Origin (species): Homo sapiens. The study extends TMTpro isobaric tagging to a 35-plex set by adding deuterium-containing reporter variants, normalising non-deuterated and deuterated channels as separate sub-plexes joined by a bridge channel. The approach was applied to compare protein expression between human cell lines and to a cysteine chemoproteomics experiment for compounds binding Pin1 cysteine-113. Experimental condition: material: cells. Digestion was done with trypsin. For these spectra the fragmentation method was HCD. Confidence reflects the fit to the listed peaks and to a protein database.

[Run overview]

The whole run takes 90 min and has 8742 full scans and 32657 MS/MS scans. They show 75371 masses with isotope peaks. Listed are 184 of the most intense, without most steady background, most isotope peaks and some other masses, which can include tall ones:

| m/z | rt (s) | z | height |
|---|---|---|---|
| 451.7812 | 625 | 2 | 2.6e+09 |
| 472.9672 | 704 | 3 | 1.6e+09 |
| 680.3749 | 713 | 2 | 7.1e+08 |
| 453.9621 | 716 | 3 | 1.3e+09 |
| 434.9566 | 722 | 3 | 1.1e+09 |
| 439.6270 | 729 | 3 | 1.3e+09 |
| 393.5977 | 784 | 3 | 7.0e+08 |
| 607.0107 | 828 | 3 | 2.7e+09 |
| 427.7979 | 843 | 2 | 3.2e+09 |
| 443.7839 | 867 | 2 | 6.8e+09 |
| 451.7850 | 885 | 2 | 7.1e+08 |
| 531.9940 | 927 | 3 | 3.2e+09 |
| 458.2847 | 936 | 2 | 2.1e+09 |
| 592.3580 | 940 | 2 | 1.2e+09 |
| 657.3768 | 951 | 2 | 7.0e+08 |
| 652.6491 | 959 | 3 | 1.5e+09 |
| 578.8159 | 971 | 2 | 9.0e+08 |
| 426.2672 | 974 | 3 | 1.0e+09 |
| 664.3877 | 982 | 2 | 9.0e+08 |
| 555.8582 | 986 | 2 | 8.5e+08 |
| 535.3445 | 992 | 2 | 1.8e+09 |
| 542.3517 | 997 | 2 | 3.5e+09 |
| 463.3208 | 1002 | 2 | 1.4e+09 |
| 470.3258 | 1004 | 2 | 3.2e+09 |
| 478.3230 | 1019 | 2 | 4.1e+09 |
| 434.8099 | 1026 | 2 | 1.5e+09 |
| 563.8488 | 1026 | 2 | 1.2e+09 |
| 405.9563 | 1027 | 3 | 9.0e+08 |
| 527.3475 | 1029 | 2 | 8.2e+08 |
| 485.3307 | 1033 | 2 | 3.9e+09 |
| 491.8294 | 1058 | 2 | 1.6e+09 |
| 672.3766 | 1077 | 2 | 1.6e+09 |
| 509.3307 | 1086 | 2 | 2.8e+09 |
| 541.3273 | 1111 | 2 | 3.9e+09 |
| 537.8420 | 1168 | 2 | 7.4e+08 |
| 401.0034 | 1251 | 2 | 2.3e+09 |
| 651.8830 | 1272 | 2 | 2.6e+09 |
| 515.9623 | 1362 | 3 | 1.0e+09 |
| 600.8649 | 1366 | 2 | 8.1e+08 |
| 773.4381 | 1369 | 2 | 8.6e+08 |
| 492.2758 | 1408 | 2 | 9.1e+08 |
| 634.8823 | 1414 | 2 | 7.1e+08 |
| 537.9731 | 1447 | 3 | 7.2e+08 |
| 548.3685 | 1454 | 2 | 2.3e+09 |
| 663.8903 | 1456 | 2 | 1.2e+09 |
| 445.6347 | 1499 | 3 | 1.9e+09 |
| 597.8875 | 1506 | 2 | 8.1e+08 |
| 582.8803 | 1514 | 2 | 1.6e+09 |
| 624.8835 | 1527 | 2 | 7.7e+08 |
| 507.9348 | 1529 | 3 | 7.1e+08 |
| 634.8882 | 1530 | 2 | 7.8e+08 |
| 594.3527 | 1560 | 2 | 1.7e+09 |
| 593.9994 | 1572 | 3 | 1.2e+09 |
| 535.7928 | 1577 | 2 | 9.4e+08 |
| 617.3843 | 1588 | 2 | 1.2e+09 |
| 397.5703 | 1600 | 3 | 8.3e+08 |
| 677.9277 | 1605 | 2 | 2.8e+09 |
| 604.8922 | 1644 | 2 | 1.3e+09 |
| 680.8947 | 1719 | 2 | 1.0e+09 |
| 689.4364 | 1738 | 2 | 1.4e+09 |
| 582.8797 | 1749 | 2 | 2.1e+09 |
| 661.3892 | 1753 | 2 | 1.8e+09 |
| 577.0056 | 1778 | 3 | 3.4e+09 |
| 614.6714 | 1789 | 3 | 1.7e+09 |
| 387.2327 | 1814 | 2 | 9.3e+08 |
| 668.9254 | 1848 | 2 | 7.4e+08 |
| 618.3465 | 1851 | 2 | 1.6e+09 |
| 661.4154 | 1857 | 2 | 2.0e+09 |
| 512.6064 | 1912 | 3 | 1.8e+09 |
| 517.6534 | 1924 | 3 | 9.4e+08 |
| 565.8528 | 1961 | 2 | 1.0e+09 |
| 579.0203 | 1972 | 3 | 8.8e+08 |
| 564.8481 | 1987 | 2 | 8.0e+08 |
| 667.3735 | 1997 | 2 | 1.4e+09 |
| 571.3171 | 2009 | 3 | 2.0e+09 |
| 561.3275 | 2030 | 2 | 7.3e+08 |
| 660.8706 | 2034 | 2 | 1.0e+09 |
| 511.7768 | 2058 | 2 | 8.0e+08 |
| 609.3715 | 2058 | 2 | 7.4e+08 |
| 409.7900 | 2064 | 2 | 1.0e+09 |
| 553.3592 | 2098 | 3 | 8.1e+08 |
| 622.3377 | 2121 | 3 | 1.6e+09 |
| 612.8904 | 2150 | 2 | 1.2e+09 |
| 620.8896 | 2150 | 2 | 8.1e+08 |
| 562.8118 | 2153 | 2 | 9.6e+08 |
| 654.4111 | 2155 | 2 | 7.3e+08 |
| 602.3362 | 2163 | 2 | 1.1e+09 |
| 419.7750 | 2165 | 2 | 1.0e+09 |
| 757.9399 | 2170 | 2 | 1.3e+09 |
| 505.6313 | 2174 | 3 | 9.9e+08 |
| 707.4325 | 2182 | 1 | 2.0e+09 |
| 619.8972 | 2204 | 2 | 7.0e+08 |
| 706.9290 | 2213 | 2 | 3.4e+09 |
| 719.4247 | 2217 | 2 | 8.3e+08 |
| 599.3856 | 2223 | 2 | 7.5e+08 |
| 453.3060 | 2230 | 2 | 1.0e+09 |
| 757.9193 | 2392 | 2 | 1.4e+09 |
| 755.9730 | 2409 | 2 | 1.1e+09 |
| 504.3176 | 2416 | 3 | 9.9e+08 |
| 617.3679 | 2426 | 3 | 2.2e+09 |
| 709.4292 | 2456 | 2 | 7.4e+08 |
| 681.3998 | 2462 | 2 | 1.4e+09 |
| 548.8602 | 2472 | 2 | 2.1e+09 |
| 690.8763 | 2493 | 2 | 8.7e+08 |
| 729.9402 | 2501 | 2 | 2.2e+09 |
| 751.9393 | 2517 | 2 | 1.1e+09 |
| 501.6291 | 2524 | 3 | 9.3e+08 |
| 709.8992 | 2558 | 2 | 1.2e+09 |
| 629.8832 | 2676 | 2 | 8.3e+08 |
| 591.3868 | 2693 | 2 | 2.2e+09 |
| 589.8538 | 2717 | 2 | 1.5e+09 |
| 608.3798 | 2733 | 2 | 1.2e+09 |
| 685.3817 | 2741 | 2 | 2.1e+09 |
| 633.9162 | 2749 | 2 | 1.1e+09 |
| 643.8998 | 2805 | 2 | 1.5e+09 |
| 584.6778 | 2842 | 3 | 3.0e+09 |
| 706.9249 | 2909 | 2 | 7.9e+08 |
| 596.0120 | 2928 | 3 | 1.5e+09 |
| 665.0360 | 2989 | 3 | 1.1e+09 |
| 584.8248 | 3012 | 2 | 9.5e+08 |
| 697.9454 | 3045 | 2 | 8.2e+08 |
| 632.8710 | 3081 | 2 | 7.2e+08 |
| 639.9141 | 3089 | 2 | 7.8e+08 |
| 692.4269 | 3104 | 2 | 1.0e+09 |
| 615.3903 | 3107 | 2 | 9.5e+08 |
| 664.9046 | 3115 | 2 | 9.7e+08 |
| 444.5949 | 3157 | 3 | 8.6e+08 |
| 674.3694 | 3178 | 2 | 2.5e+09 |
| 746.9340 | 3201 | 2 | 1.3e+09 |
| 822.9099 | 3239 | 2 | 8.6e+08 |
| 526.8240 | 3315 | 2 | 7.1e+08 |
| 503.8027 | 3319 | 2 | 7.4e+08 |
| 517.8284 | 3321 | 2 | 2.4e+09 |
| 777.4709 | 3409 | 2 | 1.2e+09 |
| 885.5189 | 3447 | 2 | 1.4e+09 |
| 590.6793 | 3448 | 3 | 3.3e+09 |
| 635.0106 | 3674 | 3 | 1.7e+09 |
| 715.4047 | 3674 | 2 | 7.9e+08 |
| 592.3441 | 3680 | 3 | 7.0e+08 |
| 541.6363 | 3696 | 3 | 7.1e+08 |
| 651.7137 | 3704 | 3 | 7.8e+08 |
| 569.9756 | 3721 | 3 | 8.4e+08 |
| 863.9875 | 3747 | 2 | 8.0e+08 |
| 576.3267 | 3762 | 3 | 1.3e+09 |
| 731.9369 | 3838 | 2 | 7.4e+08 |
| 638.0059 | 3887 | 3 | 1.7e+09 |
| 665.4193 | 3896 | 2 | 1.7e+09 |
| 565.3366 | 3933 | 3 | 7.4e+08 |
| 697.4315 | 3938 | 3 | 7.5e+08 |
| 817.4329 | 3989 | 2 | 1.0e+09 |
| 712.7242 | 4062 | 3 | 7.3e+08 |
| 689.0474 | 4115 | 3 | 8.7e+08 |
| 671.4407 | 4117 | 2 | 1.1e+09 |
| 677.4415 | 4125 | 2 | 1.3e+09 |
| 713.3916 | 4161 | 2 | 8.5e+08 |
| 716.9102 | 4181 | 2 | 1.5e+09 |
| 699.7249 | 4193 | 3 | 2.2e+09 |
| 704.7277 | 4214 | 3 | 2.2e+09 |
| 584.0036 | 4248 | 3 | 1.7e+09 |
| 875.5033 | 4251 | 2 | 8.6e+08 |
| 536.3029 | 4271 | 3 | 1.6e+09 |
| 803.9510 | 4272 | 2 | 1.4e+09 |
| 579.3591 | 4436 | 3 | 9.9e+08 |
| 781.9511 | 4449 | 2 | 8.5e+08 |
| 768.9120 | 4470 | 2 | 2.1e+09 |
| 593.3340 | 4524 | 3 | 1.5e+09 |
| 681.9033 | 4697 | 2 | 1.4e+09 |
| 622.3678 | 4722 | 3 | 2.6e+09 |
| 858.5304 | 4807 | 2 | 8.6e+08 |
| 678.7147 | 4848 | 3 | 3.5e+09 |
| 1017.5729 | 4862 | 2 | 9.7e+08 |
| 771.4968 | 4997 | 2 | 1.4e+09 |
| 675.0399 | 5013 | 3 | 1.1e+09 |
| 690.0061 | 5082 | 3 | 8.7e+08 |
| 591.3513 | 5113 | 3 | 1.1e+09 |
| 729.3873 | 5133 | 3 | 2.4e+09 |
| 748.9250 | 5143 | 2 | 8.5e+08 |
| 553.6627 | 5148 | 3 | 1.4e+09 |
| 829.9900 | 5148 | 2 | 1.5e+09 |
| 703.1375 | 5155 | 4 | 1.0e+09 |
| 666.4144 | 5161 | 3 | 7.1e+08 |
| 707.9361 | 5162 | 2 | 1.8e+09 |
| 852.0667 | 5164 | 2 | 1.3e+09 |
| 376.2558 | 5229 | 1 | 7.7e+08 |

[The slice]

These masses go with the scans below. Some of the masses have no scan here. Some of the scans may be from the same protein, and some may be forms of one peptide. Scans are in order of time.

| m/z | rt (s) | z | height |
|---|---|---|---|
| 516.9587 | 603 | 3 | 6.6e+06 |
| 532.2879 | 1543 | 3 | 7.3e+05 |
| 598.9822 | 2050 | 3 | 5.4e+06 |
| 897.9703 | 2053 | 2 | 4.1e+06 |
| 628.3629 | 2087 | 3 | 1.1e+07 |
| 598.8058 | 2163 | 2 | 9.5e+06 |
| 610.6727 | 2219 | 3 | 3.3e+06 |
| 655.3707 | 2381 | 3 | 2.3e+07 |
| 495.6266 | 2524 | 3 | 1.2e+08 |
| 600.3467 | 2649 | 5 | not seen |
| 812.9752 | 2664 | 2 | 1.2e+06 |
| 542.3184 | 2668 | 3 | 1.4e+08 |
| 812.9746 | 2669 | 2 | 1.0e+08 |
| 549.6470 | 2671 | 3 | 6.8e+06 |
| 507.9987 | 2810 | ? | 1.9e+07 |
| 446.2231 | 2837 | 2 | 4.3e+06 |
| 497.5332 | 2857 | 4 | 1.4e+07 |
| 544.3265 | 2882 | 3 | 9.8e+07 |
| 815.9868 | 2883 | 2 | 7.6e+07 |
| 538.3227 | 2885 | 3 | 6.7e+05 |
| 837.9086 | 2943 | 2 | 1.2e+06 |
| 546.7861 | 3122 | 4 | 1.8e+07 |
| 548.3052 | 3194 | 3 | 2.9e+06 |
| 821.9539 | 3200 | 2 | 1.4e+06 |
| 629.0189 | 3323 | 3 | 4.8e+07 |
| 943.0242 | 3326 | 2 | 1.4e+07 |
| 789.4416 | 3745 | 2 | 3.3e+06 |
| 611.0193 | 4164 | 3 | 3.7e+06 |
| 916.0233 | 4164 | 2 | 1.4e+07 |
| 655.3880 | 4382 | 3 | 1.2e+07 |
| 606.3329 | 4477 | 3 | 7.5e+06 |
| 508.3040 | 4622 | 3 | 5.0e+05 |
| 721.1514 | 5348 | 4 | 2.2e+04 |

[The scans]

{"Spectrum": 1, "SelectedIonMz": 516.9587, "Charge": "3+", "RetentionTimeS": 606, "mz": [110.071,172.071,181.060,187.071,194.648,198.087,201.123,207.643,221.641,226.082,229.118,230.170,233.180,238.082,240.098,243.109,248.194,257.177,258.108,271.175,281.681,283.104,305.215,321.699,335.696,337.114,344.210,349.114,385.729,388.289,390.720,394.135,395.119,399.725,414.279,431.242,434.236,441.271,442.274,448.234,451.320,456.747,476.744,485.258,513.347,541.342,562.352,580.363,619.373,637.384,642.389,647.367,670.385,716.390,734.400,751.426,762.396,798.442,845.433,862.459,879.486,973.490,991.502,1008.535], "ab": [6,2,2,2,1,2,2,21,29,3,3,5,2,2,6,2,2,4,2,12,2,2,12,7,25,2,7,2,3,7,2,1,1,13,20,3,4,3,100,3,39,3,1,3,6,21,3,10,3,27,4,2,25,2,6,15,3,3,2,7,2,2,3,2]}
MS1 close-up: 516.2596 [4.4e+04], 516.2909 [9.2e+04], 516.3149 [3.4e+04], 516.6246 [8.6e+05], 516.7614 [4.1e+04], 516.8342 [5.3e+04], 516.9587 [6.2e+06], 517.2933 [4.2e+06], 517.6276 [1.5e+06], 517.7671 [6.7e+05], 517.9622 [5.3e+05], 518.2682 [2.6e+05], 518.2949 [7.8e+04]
What each peak is: 451.320: y1, 580.363: y2, 637.384: y3, 751.426: y4, 879.486: y5, 1008.535: y6, 442.274: b1, 221.641: b1^2, 541.342: b2, 271.175: b2^2, 670.385: b3, 335.696: b3^2, 798.442: b4, 399.725: b4^2, 456.747: b5^2, 485.258: b6^2, 562.352: y2-H2O, 281.681: y2-H2O^2, 619.373: y3-H2O, 734.400: y4-NH3, 862.459: y5-NH3, 431.242: y5-H2O^2, 991.502: y6-NH3, 390.720: b4-H2O^2, 448.234: b5-NH3^2, 476.744: b6-NH3^2, 414.279: a1, 513.347: a2, 642.389: a3, 172.071: internal-NG, 187.071: internal-GE, 201.123: internal-VE-CO, 229.118: internal-VE, 240.098: internal-EQ-H2O, 243.109: internal-QN, 258.108: internal-EQ, 110.071: immonium H, 305.215: cleaved tag
Putative IDs:
* [+304.2071]-HVEQNGEK[+304.2071], firm

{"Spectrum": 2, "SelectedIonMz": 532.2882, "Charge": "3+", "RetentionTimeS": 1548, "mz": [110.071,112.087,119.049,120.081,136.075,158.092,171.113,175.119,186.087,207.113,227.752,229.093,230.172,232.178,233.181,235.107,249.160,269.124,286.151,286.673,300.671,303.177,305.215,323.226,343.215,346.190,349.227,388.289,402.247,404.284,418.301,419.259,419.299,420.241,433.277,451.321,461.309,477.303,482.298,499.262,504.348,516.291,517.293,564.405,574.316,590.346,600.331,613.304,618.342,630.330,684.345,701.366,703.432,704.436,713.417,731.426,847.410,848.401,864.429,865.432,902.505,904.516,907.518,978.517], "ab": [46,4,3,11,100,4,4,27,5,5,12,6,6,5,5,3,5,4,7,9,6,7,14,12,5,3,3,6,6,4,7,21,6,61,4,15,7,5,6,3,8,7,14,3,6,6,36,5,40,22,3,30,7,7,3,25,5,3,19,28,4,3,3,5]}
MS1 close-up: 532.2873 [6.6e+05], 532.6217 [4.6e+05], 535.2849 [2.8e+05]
What each peak is: 175.119: y1, 303.177: y2, 402.247: y3, 516.291: y4, 630.330: y5, 701.366: y6, 864.429: y7, 420.241: b1, 517.293: b2, 618.342: b3, 731.426: b4, 158.092: y1-NH3, 286.151: y2-NH3, 499.262: y4-NH3, 613.304: y5-NH3, 684.345: y6-NH3, 847.410: y7-NH3, 600.331: b3-H2O, 713.417: b4-H2O, 590.346: a3, 703.432: a4, 186.087: internal-AN, 207.113: internal-YA-CO, 229.093: internal-NN, 235.107: internal-YA, 112.087: immonium R-NH3, 136.075: immonium Y, 305.215: cleaved tag
Putative IDs:
* [+304.2071]-DPTLYANNVQR, firm

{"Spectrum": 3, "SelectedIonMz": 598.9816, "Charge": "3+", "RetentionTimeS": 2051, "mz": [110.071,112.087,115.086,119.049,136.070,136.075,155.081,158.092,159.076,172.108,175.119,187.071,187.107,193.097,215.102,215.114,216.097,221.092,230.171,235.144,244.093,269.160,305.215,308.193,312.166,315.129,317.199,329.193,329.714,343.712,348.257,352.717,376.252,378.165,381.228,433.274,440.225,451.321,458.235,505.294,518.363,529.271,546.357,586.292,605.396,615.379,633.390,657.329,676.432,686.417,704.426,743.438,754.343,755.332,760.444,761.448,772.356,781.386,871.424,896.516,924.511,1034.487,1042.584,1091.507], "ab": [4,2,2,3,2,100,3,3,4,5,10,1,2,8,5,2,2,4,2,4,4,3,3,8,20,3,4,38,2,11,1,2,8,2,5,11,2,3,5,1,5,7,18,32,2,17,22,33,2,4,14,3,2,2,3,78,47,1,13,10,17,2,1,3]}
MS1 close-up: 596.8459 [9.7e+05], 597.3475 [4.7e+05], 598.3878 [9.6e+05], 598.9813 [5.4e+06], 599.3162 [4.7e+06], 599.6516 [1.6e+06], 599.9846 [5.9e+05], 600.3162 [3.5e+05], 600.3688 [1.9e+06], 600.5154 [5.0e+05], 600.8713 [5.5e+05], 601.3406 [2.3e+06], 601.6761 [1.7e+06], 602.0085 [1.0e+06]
What each peak is: 175.119: y1, 329.193: y3, 458.235: y4, 529.271: y5, 586.292: y6, 657.329: y7, 772.356: y8, 871.424: y9, 1034.487: y10, 1091.507: y11, 376.252: b1, 433.274: b2, 546.357: b3, 633.390: b4, 704.426: b5, 761.448: b6, 924.511: b7, 158.092: y1-NH3, 215.114: y2-NH3, 312.166: y3-NH3, 440.225: y4-H2O, 754.343: y8-H2O, 755.332: y8-NH3, 378.165: y8-NH3^2, 615.379: b4-H2O, 686.417: b5-H2O, 743.438: b6-H2O, 348.257: a1, 518.363: a3, 605.396: a4, 676.432: a5, 896.516: a7, 155.081: internal-PG, 159.076: internal-SA, 187.071: internal-DA, 187.107: internal-VD-CO, 193.097: internal-GY-CO, 215.102: internal-VD, 216.097: internal-SAG, 221.092: internal-GY, 244.093: internal-DAG, 315.129: internal-DAGA, 112.087: immonium R-NH3, 136.075: immonium Y, 305.215: cleaved tag
Putative IDs:
* [+304.2071]-AGLSAGYVDAGAEPGR, firm

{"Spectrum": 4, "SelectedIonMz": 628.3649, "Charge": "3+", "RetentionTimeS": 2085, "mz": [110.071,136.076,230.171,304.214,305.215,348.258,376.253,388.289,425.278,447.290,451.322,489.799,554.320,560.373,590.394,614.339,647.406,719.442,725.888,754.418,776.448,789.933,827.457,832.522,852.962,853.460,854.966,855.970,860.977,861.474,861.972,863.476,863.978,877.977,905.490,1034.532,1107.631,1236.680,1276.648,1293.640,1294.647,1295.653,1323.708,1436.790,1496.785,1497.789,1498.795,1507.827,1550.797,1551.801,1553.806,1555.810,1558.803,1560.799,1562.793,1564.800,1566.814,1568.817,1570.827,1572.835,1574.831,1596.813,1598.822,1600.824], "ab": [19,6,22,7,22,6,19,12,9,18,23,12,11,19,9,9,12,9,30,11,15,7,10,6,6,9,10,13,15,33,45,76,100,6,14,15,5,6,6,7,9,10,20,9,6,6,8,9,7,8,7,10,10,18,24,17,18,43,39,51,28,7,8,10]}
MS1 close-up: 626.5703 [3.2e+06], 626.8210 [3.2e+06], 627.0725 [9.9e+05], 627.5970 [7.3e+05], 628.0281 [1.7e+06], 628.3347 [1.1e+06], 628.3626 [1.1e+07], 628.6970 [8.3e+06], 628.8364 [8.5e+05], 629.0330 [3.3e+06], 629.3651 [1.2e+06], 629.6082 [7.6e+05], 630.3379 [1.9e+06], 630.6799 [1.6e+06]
What each peak is: 451.322: y1, 304.214: y2^2, 425.278: y4^2, 489.799: y5^2, 1107.631: y6, 554.320: y6^2, 1236.680: y7, 1323.708: y8, 1436.790: y9, 1507.827: y10, 754.418: y10^2, 376.253: b1, 447.290: b2, 560.373: b3, 647.406: b4, 776.448: b5, 905.490: b6, 1034.532: b7, 590.394: y2-NH3, 719.442: y3-NH3, 832.522: y4-NH3, 348.258: a1, 305.215: cleaved tag
Putative IDs:
* [+304.2071]-AALSEEELERK[+304.2071], firm

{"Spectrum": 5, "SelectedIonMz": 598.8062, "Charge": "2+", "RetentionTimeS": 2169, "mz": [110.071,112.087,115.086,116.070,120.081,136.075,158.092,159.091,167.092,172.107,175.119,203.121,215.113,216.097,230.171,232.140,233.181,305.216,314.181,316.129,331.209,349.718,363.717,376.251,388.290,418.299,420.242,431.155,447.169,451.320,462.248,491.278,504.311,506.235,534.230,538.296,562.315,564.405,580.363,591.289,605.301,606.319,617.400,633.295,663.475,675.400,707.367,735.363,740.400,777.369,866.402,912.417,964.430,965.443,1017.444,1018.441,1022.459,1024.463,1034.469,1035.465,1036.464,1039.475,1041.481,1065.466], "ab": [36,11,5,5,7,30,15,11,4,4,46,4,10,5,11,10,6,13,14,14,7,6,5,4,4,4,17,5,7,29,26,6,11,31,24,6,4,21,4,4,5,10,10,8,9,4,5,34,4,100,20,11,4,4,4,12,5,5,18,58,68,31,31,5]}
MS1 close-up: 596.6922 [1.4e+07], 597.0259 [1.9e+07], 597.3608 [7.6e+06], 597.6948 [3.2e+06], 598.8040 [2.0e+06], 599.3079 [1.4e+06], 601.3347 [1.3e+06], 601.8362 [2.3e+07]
What each peak is: 175.119: y1, 232.140: y2, 331.209: y3, 462.248: y4, 591.289: y5, 777.369: y6, 420.242: b1, 606.319: b2, 735.363: b3, 866.402: b4, 158.092: y1-NH3, 215.113: y2-NH3, 314.181: y3-NH3, 707.367: a3, 447.169: internal-WEM, 112.087: immonium R-NH3, 159.091: immonium W, 305.216: cleaved tag
Putative IDs:
* [+304.2071]-DWEMVGR, firm

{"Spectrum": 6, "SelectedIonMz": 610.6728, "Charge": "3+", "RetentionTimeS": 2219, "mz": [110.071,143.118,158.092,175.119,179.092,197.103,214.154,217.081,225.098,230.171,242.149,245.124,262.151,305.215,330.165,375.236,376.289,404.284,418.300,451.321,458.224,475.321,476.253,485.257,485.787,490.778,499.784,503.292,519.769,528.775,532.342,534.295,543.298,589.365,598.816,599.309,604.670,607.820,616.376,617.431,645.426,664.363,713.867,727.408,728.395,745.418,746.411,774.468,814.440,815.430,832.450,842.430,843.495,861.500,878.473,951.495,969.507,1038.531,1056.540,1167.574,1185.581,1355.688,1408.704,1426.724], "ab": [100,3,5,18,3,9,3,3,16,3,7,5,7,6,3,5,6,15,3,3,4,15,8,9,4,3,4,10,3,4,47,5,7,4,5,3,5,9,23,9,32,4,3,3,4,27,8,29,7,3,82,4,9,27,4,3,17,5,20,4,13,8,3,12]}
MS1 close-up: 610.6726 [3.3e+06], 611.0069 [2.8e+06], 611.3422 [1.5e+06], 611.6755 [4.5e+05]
What each peak is: 175.119: y1, 262.151: y2, 375.236: y3, 503.292: y4, 616.376: y5, 745.418: y6, 832.450: y7, 969.507: y8, 485.257: y8^2, 1056.540: y9, 528.775: y9^2, 1185.581: y10, 1355.688: y12, 1426.724: y13, 713.867: y13^2, 404.284: b1, 475.321: b2, 532.342: b3, 645.426: b4, 774.468: b5, 861.500: b6, 499.784: b7^2, 543.298: b8^2, 607.820: b9^2, 664.363: b10^2, 728.395: b11^2, 158.092: y1-NH3, 245.124: y2-NH3, 727.408: y6-H2O, 814.440: y7-H2O, 815.430: y7-NH3, 951.495: y8-H2O, 476.253: y8-H2O^2, 1038.531: y9-H2O, 519.769: y9-H2O^2, 1167.574: y10-H2O, 1408.704: y13-H2O, 843.495: b6-H2O, 490.778: b7-H2O^2, 534.295: b8-H2O^2, 598.816: b9-H2O^2, 376.289: a1, 617.431: a4, 604.670: precursor-H2O^3, 197.103: internal-SH-CO, 214.154: internal-LQ-CO, 217.081: internal-ES, 225.098: internal-SH, 242.149: internal-LQ, 330.165: internal-IES, 458.224: internal-SELQ, 110.071: immonium H, 305.215: cleaved tag
Putative IDs:
* [+304.2071]-VAGIESHSELQISR, firm

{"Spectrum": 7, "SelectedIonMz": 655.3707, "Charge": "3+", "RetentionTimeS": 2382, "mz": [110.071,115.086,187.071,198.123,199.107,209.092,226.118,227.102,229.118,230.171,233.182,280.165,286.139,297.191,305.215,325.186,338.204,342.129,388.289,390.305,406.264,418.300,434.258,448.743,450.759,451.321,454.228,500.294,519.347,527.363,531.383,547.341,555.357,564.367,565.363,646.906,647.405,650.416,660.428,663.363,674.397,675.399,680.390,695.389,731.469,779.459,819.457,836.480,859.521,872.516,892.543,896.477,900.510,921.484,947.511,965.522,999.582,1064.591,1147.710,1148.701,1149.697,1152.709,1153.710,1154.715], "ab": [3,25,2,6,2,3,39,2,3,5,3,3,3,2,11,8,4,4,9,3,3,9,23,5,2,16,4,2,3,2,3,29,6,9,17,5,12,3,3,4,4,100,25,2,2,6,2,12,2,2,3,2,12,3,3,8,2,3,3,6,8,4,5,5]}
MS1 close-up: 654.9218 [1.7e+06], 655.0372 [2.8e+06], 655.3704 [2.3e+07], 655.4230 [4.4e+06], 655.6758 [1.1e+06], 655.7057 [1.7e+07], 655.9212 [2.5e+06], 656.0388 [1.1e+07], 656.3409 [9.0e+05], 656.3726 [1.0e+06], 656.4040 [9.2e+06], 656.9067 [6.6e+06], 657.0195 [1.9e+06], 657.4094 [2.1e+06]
What each peak is: 451.321: y1, 565.363: y2, 680.390: y3, 779.459: y4, 836.480: y5, 965.522: y6, 1064.591: y7, 434.258: b1, 547.341: b2, 675.399: b3, 900.510: b5, 999.582: b6, 663.363: y3-NH3, 819.457: y5-NH3, 947.511: y6-H2O, 406.264: a1, 519.347: a2, 647.405: a3, 872.516: a5, 187.071: internal-EG, 198.123: internal-QP-CO, 226.118: internal-QP, 229.118: internal-VE, 286.139: internal-VEG, 325.186: internal-PQV, 454.228: internal-PQVE, 305.215: cleaved tag
Putative IDs:
* [+304.2071]-ELQPQVEGVDNK[+304.2071], firm

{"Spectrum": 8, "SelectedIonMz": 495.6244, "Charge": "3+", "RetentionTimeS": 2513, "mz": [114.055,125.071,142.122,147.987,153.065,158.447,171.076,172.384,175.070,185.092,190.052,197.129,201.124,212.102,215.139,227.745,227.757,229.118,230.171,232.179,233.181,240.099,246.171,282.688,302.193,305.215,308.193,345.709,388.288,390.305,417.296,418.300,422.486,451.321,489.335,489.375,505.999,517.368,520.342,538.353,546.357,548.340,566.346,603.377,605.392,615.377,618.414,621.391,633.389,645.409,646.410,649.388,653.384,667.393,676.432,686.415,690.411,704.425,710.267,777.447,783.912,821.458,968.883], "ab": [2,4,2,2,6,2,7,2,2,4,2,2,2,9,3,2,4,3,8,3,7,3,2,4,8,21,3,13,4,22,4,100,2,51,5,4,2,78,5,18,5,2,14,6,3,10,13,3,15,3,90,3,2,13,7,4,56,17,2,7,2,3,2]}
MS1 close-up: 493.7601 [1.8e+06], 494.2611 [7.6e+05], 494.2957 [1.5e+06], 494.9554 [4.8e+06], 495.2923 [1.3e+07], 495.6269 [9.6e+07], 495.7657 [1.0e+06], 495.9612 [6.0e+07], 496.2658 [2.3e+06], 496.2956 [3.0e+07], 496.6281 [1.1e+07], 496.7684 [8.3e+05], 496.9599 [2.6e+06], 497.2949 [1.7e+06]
What each peak is: none
Putative IDs: not identified

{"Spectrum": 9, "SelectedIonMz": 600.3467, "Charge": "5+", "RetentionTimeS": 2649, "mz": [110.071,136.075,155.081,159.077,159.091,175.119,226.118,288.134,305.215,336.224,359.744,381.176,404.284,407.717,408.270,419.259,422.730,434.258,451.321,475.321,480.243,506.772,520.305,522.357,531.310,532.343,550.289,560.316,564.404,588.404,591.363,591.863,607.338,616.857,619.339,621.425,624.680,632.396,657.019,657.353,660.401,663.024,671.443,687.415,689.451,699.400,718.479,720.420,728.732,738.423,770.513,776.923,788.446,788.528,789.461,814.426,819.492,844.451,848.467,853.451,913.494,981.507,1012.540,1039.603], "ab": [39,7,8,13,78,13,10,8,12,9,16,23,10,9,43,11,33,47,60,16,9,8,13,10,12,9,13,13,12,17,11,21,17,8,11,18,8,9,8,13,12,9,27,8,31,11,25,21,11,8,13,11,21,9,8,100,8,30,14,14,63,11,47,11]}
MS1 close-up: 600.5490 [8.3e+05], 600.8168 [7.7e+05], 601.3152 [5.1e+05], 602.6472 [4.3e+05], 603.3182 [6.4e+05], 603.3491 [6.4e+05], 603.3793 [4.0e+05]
What each peak is: 451.321: y1, 564.404: y2, 621.425: y3, 718.479: y4, 359.744: y4^2, 408.270: y5^2, 419.259: b2, 532.343: b3, 660.401: b4, 560.316: b8^2, 616.857: b9^2, 663.024: b17^3, 226.118: internal-PAG, 110.071: immonium H, 305.215: cleaved tag
Putative IDs:
* [+304.2071]-GGLQQPPHLPAGPHAHSPVPPGIK[+304.2071], firm
Probably co-isolated: [+304.2071]-VAITVPAPQLGHHR, charge 3, m/z 600.69; its peaks: 175.119: y1, 475.321: b2, 588.404: b3, 619.339: y5, 689.451: b4, 844.451: y7, 1012.540: y9

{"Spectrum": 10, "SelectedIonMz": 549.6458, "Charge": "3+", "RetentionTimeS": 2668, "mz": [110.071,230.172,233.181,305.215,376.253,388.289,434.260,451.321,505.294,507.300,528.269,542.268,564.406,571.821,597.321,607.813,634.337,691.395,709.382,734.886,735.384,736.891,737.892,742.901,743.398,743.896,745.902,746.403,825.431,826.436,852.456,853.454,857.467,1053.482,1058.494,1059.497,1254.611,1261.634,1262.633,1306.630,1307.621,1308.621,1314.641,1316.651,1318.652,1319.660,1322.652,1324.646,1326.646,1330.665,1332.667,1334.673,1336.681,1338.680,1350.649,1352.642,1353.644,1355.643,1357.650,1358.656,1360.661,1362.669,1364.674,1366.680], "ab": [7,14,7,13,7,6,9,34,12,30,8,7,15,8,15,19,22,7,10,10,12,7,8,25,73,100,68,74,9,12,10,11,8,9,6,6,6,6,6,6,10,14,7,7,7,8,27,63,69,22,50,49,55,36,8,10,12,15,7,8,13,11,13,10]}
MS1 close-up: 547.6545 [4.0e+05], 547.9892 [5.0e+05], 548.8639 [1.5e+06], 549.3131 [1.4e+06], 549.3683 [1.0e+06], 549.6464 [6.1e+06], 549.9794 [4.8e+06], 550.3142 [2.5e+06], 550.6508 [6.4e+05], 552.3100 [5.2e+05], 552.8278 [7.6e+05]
What each peak is: 451.321: y1, 564.406: y2, 507.300: y6^2, 571.821: y7^2, 376.253: b1, 505.294: b2, 634.337: b3, 305.215: cleaved tag
Putative IDs:
* [+304.2071]-AEELGQELK[+304.2071] with a sodium ion in place of a proton (+21.982 Da); the site is not settled, tentative

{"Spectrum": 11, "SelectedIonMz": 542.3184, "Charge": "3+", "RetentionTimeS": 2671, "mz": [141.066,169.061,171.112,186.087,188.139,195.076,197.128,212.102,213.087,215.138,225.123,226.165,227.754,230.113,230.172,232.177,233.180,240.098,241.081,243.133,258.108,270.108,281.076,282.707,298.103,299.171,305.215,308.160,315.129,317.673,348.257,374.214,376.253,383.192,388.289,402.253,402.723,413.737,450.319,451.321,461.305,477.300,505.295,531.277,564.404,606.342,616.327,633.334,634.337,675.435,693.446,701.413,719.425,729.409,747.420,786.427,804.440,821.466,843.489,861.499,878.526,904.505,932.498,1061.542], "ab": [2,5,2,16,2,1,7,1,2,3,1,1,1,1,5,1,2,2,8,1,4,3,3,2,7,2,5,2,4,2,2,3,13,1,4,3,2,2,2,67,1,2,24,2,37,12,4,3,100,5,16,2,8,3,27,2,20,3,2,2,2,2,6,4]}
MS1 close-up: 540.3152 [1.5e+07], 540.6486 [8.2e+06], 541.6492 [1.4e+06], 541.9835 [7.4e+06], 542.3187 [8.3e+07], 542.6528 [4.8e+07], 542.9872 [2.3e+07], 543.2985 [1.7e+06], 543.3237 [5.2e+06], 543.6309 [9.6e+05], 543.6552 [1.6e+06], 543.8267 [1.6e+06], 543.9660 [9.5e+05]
What each peak is: 451.321: y1, 226.165: y1^2, 564.404: y2, 282.707: y2^2, 693.446: y3, 878.526: y5, 376.253: b1, 505.295: b2, 634.337: b3, 747.420: b4, 804.440: b5, 932.498: b6, 1061.542: b7, 675.435: y3-H2O, 402.253: y4-H2O^2, 861.499: y5-NH3, 616.327: b3-H2O, 729.409: b4-H2O, 786.427: b5-H2O, 348.257: a1, 477.300: a2, 606.342: a3, 719.425: a4, 904.505: a6, 171.112: internal-LG, 186.087: internal-GQ, 215.138: internal-EL-CO, 225.123: internal-EL-H2O, 230.113: internal-QE-CO, 240.098: internal-QE-H2O, 243.133: internal-EL, 258.108: internal-QE, 299.171: internal-LGQ, 315.129: internal-GQE, 305.215: cleaved tag
Putative IDs:
* [+304.2071]-AEELGQELK[+304.2071], firm

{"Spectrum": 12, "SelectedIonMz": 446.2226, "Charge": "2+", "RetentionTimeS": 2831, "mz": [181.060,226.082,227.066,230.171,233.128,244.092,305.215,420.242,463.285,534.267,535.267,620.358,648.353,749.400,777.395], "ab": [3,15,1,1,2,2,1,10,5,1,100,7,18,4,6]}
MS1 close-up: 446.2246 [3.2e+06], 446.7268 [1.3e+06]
What each peak is: none
Putative IDs: unassigned

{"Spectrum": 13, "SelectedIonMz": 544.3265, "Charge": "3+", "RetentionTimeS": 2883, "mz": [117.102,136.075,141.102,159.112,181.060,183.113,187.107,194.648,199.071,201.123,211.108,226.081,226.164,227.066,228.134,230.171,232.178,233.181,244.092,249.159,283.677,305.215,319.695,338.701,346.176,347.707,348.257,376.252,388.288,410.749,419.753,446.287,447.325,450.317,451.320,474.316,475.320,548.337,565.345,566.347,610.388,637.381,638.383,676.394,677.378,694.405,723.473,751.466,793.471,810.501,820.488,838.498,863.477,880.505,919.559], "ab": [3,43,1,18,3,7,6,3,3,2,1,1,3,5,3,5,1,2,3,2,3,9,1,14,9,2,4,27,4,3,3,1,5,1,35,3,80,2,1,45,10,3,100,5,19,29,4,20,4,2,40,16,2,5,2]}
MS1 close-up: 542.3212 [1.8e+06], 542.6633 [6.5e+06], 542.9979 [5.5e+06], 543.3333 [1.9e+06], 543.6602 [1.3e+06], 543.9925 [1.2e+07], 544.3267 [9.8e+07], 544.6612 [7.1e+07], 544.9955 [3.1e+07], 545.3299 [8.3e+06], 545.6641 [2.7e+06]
What each peak is: 451.320: y1, 226.164: y1^2, 566.347: y2, 283.677: y2^2, 694.405: y3, 347.707: y3^2, 793.471: y4, 880.505: y5, 376.252: b1, 475.320: b2, 638.383: b3, 751.466: b4, 838.498: b5, 548.337: y2-H2O, 676.394: y3-H2O, 677.378: y3-NH3, 338.701: y3-H2O^2, 863.477: y5-NH3, 820.488: b5-H2O, 919.559: b6-H2O, 348.257: a1, 447.325: a2, 610.388: a3, 723.473: a4, 810.501: a5, 159.112: internal-SV-CO, 183.113: internal-IS-H2O, 187.107: internal-SV, 201.123: internal-IS, 228.134: internal-VQ, 244.092: internal-QD, 136.075: immonium Y, 305.215: cleaved tag
Putative IDs:
* [+304.2071]-AVYISVQDK[+304.2071], firm

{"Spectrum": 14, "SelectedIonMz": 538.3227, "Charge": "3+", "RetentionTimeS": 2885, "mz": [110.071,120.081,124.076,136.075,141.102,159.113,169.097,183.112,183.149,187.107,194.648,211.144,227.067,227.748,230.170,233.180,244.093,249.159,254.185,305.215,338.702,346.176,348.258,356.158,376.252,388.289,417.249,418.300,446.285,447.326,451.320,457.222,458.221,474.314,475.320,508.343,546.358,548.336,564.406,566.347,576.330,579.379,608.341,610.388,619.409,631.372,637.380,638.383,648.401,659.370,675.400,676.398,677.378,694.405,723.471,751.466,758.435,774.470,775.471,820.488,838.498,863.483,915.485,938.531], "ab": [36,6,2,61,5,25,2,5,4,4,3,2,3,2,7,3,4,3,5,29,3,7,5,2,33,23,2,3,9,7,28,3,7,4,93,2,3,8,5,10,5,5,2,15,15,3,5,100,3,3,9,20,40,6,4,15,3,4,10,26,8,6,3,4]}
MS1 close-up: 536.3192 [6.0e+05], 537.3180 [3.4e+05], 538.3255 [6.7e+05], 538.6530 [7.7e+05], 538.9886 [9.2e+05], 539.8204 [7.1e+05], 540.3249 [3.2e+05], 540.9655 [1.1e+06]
What each peak is: none
Putative IDs: unknown

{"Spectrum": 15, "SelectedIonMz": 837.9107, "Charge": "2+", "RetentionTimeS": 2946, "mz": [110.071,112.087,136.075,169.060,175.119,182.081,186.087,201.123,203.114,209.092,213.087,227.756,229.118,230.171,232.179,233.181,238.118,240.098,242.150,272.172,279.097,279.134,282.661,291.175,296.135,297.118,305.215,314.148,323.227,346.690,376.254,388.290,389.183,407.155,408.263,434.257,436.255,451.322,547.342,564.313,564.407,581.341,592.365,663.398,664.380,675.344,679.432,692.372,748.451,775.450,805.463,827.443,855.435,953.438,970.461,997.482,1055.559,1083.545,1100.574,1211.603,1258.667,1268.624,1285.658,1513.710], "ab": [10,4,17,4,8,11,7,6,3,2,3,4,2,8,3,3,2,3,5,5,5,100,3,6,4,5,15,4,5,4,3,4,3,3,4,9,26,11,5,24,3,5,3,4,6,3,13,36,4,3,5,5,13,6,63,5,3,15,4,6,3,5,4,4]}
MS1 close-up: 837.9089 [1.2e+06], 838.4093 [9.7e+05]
What each peak is: 182.081: y1, 279.134: y2, 436.255: b1, 564.313: b2, 692.372: b3, 855.435: b4, 970.461: b5, 1083.545: b6, 1211.603: b7, 1268.624: b8, 389.183: y3-H2O, 675.344: b3-NH3, 953.438: b5-NH3, 408.263: a1, 664.380: a3, 827.443: a4, 186.087: internal-QG, 201.123: internal-DL-CO, 229.118: internal-DL, 242.150: internal-LQ, 279.097: internal-YD, 314.148: internal-QGQ, 407.155: internal-QYD, 136.075: immonium Y, 305.215: cleaved tag
Putative IDs:
* [+304.2071]-MQQYDLQGQPY, firm

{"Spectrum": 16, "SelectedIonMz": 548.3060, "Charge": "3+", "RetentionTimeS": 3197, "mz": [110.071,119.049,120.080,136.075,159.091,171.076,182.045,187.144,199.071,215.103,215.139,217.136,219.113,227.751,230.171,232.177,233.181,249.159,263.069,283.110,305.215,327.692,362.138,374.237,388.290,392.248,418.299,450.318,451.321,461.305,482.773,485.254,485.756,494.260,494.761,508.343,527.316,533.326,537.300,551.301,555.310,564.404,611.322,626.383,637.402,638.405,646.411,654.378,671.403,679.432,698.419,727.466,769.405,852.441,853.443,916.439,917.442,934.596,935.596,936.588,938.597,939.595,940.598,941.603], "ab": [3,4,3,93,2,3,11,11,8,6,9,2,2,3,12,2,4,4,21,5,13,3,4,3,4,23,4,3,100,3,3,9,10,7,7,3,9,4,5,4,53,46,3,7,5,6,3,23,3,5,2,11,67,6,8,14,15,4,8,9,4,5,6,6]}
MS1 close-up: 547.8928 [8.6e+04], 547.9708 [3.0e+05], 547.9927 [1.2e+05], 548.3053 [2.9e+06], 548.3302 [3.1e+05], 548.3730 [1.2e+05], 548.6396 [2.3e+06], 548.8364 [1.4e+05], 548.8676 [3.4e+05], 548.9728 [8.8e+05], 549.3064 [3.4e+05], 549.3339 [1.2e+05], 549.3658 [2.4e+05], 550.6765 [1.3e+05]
What each peak is: 451.321: y1, 564.404: y2, 727.466: y3, 392.248: b1, 555.310: b2, 654.378: b3, 769.405: b4, 916.439: b5, 537.300: b2-H2O, 852.441: b5-CH4SO, 527.316: a2, 626.383: a3, 215.103: internal-VD, 263.069: internal-DM[+15.9949], 362.138: internal-VDM[+15.9949], 136.075: immonium Y, 305.215: cleaved tag, 917.442: b5 iso1
Putative IDs:
* [+304.2071]-SYVDM[+15.9949]YLK[+304.2071], firm

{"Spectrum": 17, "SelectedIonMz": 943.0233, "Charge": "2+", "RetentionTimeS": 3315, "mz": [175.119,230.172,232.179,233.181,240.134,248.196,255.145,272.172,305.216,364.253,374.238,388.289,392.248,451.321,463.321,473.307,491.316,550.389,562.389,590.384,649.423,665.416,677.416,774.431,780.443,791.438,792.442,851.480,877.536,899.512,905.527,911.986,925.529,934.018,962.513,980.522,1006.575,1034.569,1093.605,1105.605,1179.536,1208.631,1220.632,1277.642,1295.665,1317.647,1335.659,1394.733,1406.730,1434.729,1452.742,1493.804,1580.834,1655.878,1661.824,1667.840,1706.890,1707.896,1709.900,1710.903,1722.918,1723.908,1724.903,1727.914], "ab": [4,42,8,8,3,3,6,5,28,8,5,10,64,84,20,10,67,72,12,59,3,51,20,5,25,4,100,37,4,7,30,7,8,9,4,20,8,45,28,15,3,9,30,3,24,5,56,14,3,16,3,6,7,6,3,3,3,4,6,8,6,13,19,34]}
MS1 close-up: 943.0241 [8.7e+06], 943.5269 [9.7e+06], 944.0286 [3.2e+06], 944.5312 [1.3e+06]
What each peak is: 451.321: y1, 550.389: y2, 665.416: y3, 780.443: y4, 851.480: y5, 980.522: y6, 1093.605: y7, 1208.631: y8, 1295.665: y9, 1394.733: y10, 1493.804: y11, 392.248: b1, 491.316: b2, 590.384: b3, 677.416: b4, 792.442: b5, 905.527: b6, 1034.569: b7, 1105.605: b8, 1220.632: b9, 1335.659: b10, 1434.729: b11, 962.513: y6-H2O, 473.307: b2-H2O, 774.431: b5-H2O, 1317.647: b10-H2O, 364.253: a1, 463.321: a2, 562.389: a3, 649.423: a4, 877.536: a6, 1006.575: a7, 1406.730: a11, 934.018: precursor-H2O^2, 305.216: cleaved tag
Putative IDs:
* [+304.2071]-SVVSDLEADDVK[+304.2071], firm

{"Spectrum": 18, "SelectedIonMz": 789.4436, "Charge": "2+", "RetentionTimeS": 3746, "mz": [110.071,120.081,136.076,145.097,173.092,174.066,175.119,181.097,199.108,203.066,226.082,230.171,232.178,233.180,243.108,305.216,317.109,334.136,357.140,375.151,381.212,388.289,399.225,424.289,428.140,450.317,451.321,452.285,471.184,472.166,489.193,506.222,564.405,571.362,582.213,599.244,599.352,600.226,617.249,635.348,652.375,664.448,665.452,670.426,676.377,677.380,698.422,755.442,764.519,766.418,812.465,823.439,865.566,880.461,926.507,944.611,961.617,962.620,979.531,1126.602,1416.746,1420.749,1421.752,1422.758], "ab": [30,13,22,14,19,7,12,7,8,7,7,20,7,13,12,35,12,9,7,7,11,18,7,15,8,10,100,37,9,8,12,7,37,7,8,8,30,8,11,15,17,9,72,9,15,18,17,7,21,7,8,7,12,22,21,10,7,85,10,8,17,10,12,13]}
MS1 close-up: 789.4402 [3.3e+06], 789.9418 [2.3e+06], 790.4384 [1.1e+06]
What each peak is: none
Putative IDs: unknown

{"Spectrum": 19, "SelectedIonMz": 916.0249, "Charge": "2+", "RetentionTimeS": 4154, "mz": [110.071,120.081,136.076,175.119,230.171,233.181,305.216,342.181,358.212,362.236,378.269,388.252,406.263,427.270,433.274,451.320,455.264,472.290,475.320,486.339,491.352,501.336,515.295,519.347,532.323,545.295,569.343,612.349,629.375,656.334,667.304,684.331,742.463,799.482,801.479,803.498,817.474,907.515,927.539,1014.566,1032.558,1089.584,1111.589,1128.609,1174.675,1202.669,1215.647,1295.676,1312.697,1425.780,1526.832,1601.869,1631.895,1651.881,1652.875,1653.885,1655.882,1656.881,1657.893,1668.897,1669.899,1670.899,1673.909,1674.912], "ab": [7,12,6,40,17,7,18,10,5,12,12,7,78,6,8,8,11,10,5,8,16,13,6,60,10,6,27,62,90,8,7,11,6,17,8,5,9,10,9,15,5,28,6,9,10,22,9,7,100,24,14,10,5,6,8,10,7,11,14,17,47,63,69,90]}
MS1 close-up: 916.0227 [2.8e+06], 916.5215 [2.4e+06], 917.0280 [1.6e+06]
What each peak is: 175.119: y1, 532.323: y4, 629.375: y5, 742.463: y6, 799.482: y7, 927.539: y8, 1014.566: y9, 1128.609: y10, 1215.647: y11, 1312.697: y12, 1425.780: y13, 406.263: b1, 519.347: b2, 817.474: b5, 1032.558: b7, 1089.584: b8, 1202.669: b9, 515.295: y4-NH3, 612.349: y5-NH3, 1111.589: y10-NH3, 1295.676: y12-NH3, 501.336: b2-H2O, 378.269: a1, 491.352: a2, 1174.675: a9, 907.515: precursor-NH3^2, 342.181: internal-PPF, 358.212: internal-PFL, 455.264: internal-IPPF, 120.081: immonium F, 305.216: cleaved tag
Putative IDs:
* [+304.2071]-TLPSNSQGIPPFLR, firm

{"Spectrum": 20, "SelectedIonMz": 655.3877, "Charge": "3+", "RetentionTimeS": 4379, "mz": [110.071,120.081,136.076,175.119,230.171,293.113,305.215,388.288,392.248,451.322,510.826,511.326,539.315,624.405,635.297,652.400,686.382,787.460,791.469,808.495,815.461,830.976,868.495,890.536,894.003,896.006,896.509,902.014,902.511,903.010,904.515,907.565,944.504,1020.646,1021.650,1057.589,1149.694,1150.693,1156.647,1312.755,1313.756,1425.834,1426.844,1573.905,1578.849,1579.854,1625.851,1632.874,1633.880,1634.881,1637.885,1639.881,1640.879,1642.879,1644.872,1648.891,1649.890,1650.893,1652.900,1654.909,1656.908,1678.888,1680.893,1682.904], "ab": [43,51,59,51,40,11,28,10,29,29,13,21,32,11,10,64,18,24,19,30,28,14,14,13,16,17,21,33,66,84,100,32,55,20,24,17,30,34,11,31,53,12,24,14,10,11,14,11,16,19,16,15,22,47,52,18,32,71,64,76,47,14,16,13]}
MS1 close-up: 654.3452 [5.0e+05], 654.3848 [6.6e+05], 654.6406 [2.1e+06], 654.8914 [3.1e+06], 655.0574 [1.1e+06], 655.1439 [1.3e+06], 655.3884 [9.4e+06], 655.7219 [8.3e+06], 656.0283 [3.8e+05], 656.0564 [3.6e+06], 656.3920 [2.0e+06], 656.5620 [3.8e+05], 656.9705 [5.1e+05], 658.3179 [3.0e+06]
What each peak is: 175.119: y1, 808.495: y4, 907.565: y5, 1020.646: y6, 510.826: y6^2, 1149.694: y7, 1312.755: y8, 1425.834: y9, 392.248: b1, 539.315: b2, 652.400: b3, 815.461: b4, 944.504: b5, 1057.589: b6, 1156.647: b7, 791.469: y4-NH3, 890.536: y5-NH3, 624.405: a3, 120.081: immonium F, 136.076: immonium Y, 305.215: cleaved tag, 1021.650: y6 iso1, 1150.693: y7 iso1
Putative IDs:
* [+304.2071]-SFLYEIVSNK[+304.2071]R, firm

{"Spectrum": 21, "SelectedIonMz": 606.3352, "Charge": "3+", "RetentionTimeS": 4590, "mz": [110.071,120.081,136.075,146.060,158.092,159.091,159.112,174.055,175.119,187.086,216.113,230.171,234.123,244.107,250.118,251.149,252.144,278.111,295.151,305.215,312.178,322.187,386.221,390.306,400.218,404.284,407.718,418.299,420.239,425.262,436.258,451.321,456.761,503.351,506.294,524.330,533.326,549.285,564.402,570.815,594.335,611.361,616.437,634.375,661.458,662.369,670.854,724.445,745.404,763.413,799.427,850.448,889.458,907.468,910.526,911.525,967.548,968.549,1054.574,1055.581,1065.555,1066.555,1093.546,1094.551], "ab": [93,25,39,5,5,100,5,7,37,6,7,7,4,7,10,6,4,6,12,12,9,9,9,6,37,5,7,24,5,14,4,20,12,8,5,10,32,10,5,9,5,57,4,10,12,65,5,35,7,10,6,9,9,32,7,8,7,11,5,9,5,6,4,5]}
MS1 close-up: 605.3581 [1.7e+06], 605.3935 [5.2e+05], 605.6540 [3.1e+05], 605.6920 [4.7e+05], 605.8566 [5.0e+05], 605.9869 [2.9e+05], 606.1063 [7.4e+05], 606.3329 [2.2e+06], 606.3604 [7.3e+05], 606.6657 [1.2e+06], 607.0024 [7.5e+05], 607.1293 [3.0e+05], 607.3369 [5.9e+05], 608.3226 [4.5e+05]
What each peak is: 175.119: y1, 312.178: y2, 425.262: y3, 524.330: y4, 611.361: y5, 724.445: y6, 910.526: y7, 967.548: y8, 1054.574: y9, 418.299: b1, 533.326: b2, 662.369: b3, 763.413: b4, 850.448: b5, 907.468: b6, 1093.546: b7, 158.092: y1-NH3, 295.151: y2-NH3, 594.335: y5-NH3, 745.404: b4-H2O, 889.458: b6-H2O, 390.306: a1, 634.375: a3, 1065.555: a7, 216.113: internal-GW-CO, 244.107: internal-GW, 251.149: internal-LH, 110.071: immonium H, 159.091: immonium W, 305.215: cleaved tag, 1094.551: b7 iso1
Putative IDs:
* [+304.2071]-LDETSGWLSVLHR, firm

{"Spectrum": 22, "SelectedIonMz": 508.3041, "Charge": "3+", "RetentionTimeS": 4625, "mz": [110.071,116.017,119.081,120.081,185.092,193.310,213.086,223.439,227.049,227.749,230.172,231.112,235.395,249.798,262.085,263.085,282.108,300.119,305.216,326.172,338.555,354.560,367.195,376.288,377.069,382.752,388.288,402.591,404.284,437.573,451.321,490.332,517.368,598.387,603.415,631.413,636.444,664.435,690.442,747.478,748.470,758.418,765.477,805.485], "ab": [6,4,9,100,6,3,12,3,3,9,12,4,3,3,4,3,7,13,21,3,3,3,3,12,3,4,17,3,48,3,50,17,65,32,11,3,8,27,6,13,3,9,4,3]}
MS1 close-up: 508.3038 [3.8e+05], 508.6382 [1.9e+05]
What each peak is: 451.321: y1, 598.387: y2, 758.418: y3, 404.284: b1, 517.368: b2, 664.435: b3, 765.477: b4, 747.478: b4-H2O, 376.288: a1, 636.444: a3, 262.085: internal-TC[+57.0215], 120.081: immonium F, 305.216: cleaved tag
Putative IDs:
* [+304.2071]-VLFTC[+57.0215]FK[+304.2071], firm

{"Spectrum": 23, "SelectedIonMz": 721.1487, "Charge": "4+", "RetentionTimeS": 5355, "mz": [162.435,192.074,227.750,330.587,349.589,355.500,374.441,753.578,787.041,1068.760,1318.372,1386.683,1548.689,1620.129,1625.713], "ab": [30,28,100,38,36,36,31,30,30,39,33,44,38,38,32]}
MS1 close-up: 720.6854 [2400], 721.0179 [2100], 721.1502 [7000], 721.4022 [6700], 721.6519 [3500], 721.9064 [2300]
What each peak is: none
Putative IDs: no peptide assigned

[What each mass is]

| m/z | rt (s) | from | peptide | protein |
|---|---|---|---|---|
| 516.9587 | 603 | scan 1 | [+304.2071]-HVEQNGEK[+304.2071] | SNX27 |
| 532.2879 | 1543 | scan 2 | [+304.2071]-DPTLYANNVQR | LPCAT4 |
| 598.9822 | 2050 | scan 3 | [+304.2071]-AGLSAGYVDAGAEPGR | LPCAT4 |
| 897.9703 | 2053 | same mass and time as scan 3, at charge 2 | [+304.2071]-AGLSAGYVDAGAEPGR | LPCAT4 |
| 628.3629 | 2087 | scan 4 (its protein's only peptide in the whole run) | [+304.2071]-AALSEEELERK[+304.2071] | EIF4G3 (rests on one peptide) |
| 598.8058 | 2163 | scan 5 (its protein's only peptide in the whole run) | [+304.2071]-DWEMVGR | GALNS (rests on one peptide) |
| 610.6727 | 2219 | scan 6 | [+304.2071]-VAGIESHSELQISR | NUMA1 |
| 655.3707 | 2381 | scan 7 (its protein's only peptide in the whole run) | [+304.2071]-ELQPQVEGVDNK[+304.2071] | NCOA3 (rests on one peptide) |
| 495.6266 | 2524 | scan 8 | unknown | - |
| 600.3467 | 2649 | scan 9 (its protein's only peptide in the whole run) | [+304.2071]-GGLQQPPHLPAGPHAHSPVPPGIK[+304.2071] | RBM33 (rests on one peptide) |
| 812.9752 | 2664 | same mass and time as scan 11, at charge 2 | [+304.2071]-AEELGQELK[+304.2071] | NUMA1 |
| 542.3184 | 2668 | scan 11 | [+304.2071]-AEELGQELK[+304.2071] | NUMA1 |
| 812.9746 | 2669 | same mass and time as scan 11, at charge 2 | [+304.2071]-AEELGQELK[+304.2071] | NUMA1 |
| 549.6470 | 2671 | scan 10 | [+304.2071]-AEELGQELK[+304.2071], carrying a sodium ion in place of a proton (+21.982 Da) at an undetermined site (only a guess) | NUMA1, if the peptide is right |
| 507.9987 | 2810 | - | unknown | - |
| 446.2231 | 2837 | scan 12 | unknown | - |
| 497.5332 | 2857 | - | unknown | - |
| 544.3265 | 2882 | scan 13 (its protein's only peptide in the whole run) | [+304.2071]-AVYISVQDK[+304.2071] | PBDC1 (rests on one peptide) |
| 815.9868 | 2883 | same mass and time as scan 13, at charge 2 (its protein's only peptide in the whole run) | [+304.2071]-AVYISVQDK[+304.2071] | PBDC1 (rests on one peptide) |
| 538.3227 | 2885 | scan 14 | unknown | - |
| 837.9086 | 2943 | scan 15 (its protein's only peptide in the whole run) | [+304.2071]-MQQYDLQGQPY | NCLN (rests on one peptide) |
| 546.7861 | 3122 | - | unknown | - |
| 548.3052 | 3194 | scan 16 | [+304.2071]-SYVDM[+15.9949]YLK[+304.2071] | TOP2A |
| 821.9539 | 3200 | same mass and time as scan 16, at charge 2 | [+304.2071]-SYVDM[+15.9949]YLK[+304.2071] | TOP2A |
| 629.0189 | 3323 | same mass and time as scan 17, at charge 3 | [+304.2071]-SVVSDLEADDVK[+304.2071] | TOP2A |
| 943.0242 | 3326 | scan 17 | [+304.2071]-SVVSDLEADDVK[+304.2071] | TOP2A |
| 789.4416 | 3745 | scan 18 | unknown | - |
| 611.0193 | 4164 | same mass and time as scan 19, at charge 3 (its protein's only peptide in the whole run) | [+304.2071]-TLPSNSQGIPPFLR | REL (rests on one peptide) |
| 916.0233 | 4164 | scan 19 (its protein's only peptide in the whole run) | [+304.2071]-TLPSNSQGIPPFLR | REL (rests on one peptide) |
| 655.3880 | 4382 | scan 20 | [+304.2071]-SFLYEIVSNK[+304.2071]R | SAMHD1 |
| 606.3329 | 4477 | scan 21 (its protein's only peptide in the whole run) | [+304.2071]-LDETSGWLSVLHR | PCDH7 (rests on one peptide) |
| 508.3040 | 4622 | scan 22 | [+304.2071]-VLFTC[+57.0215]FK[+304.2071] | TOP2A (or a close relative) |
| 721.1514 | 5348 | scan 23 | unknown | - |

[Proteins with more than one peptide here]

- Scans 2 and 3: 2 peptides of Lysophospholipid acyltransferase LPCAT4 (LPCAT4, Q643R3). These scans cover residues 281-291 and 336-351 of its 524 residues.
- Scans 6 and 11: 2 peptides of Nuclear mitotic apparatus protein 1 (NUMA1, Q14980). These scans cover residues 856-869 and 1322-1330 of its 2115 residues. Scan 10 may belong here too.
- Scans 16, 17 and 22: 3 peptides of DNA topoisomerase 2-alpha (TOP2A, P11388). These scans cover residues 269-276, 729-735 and 1374-1385 of its 1531 residues. 1 of the peptides could also come from a close relative.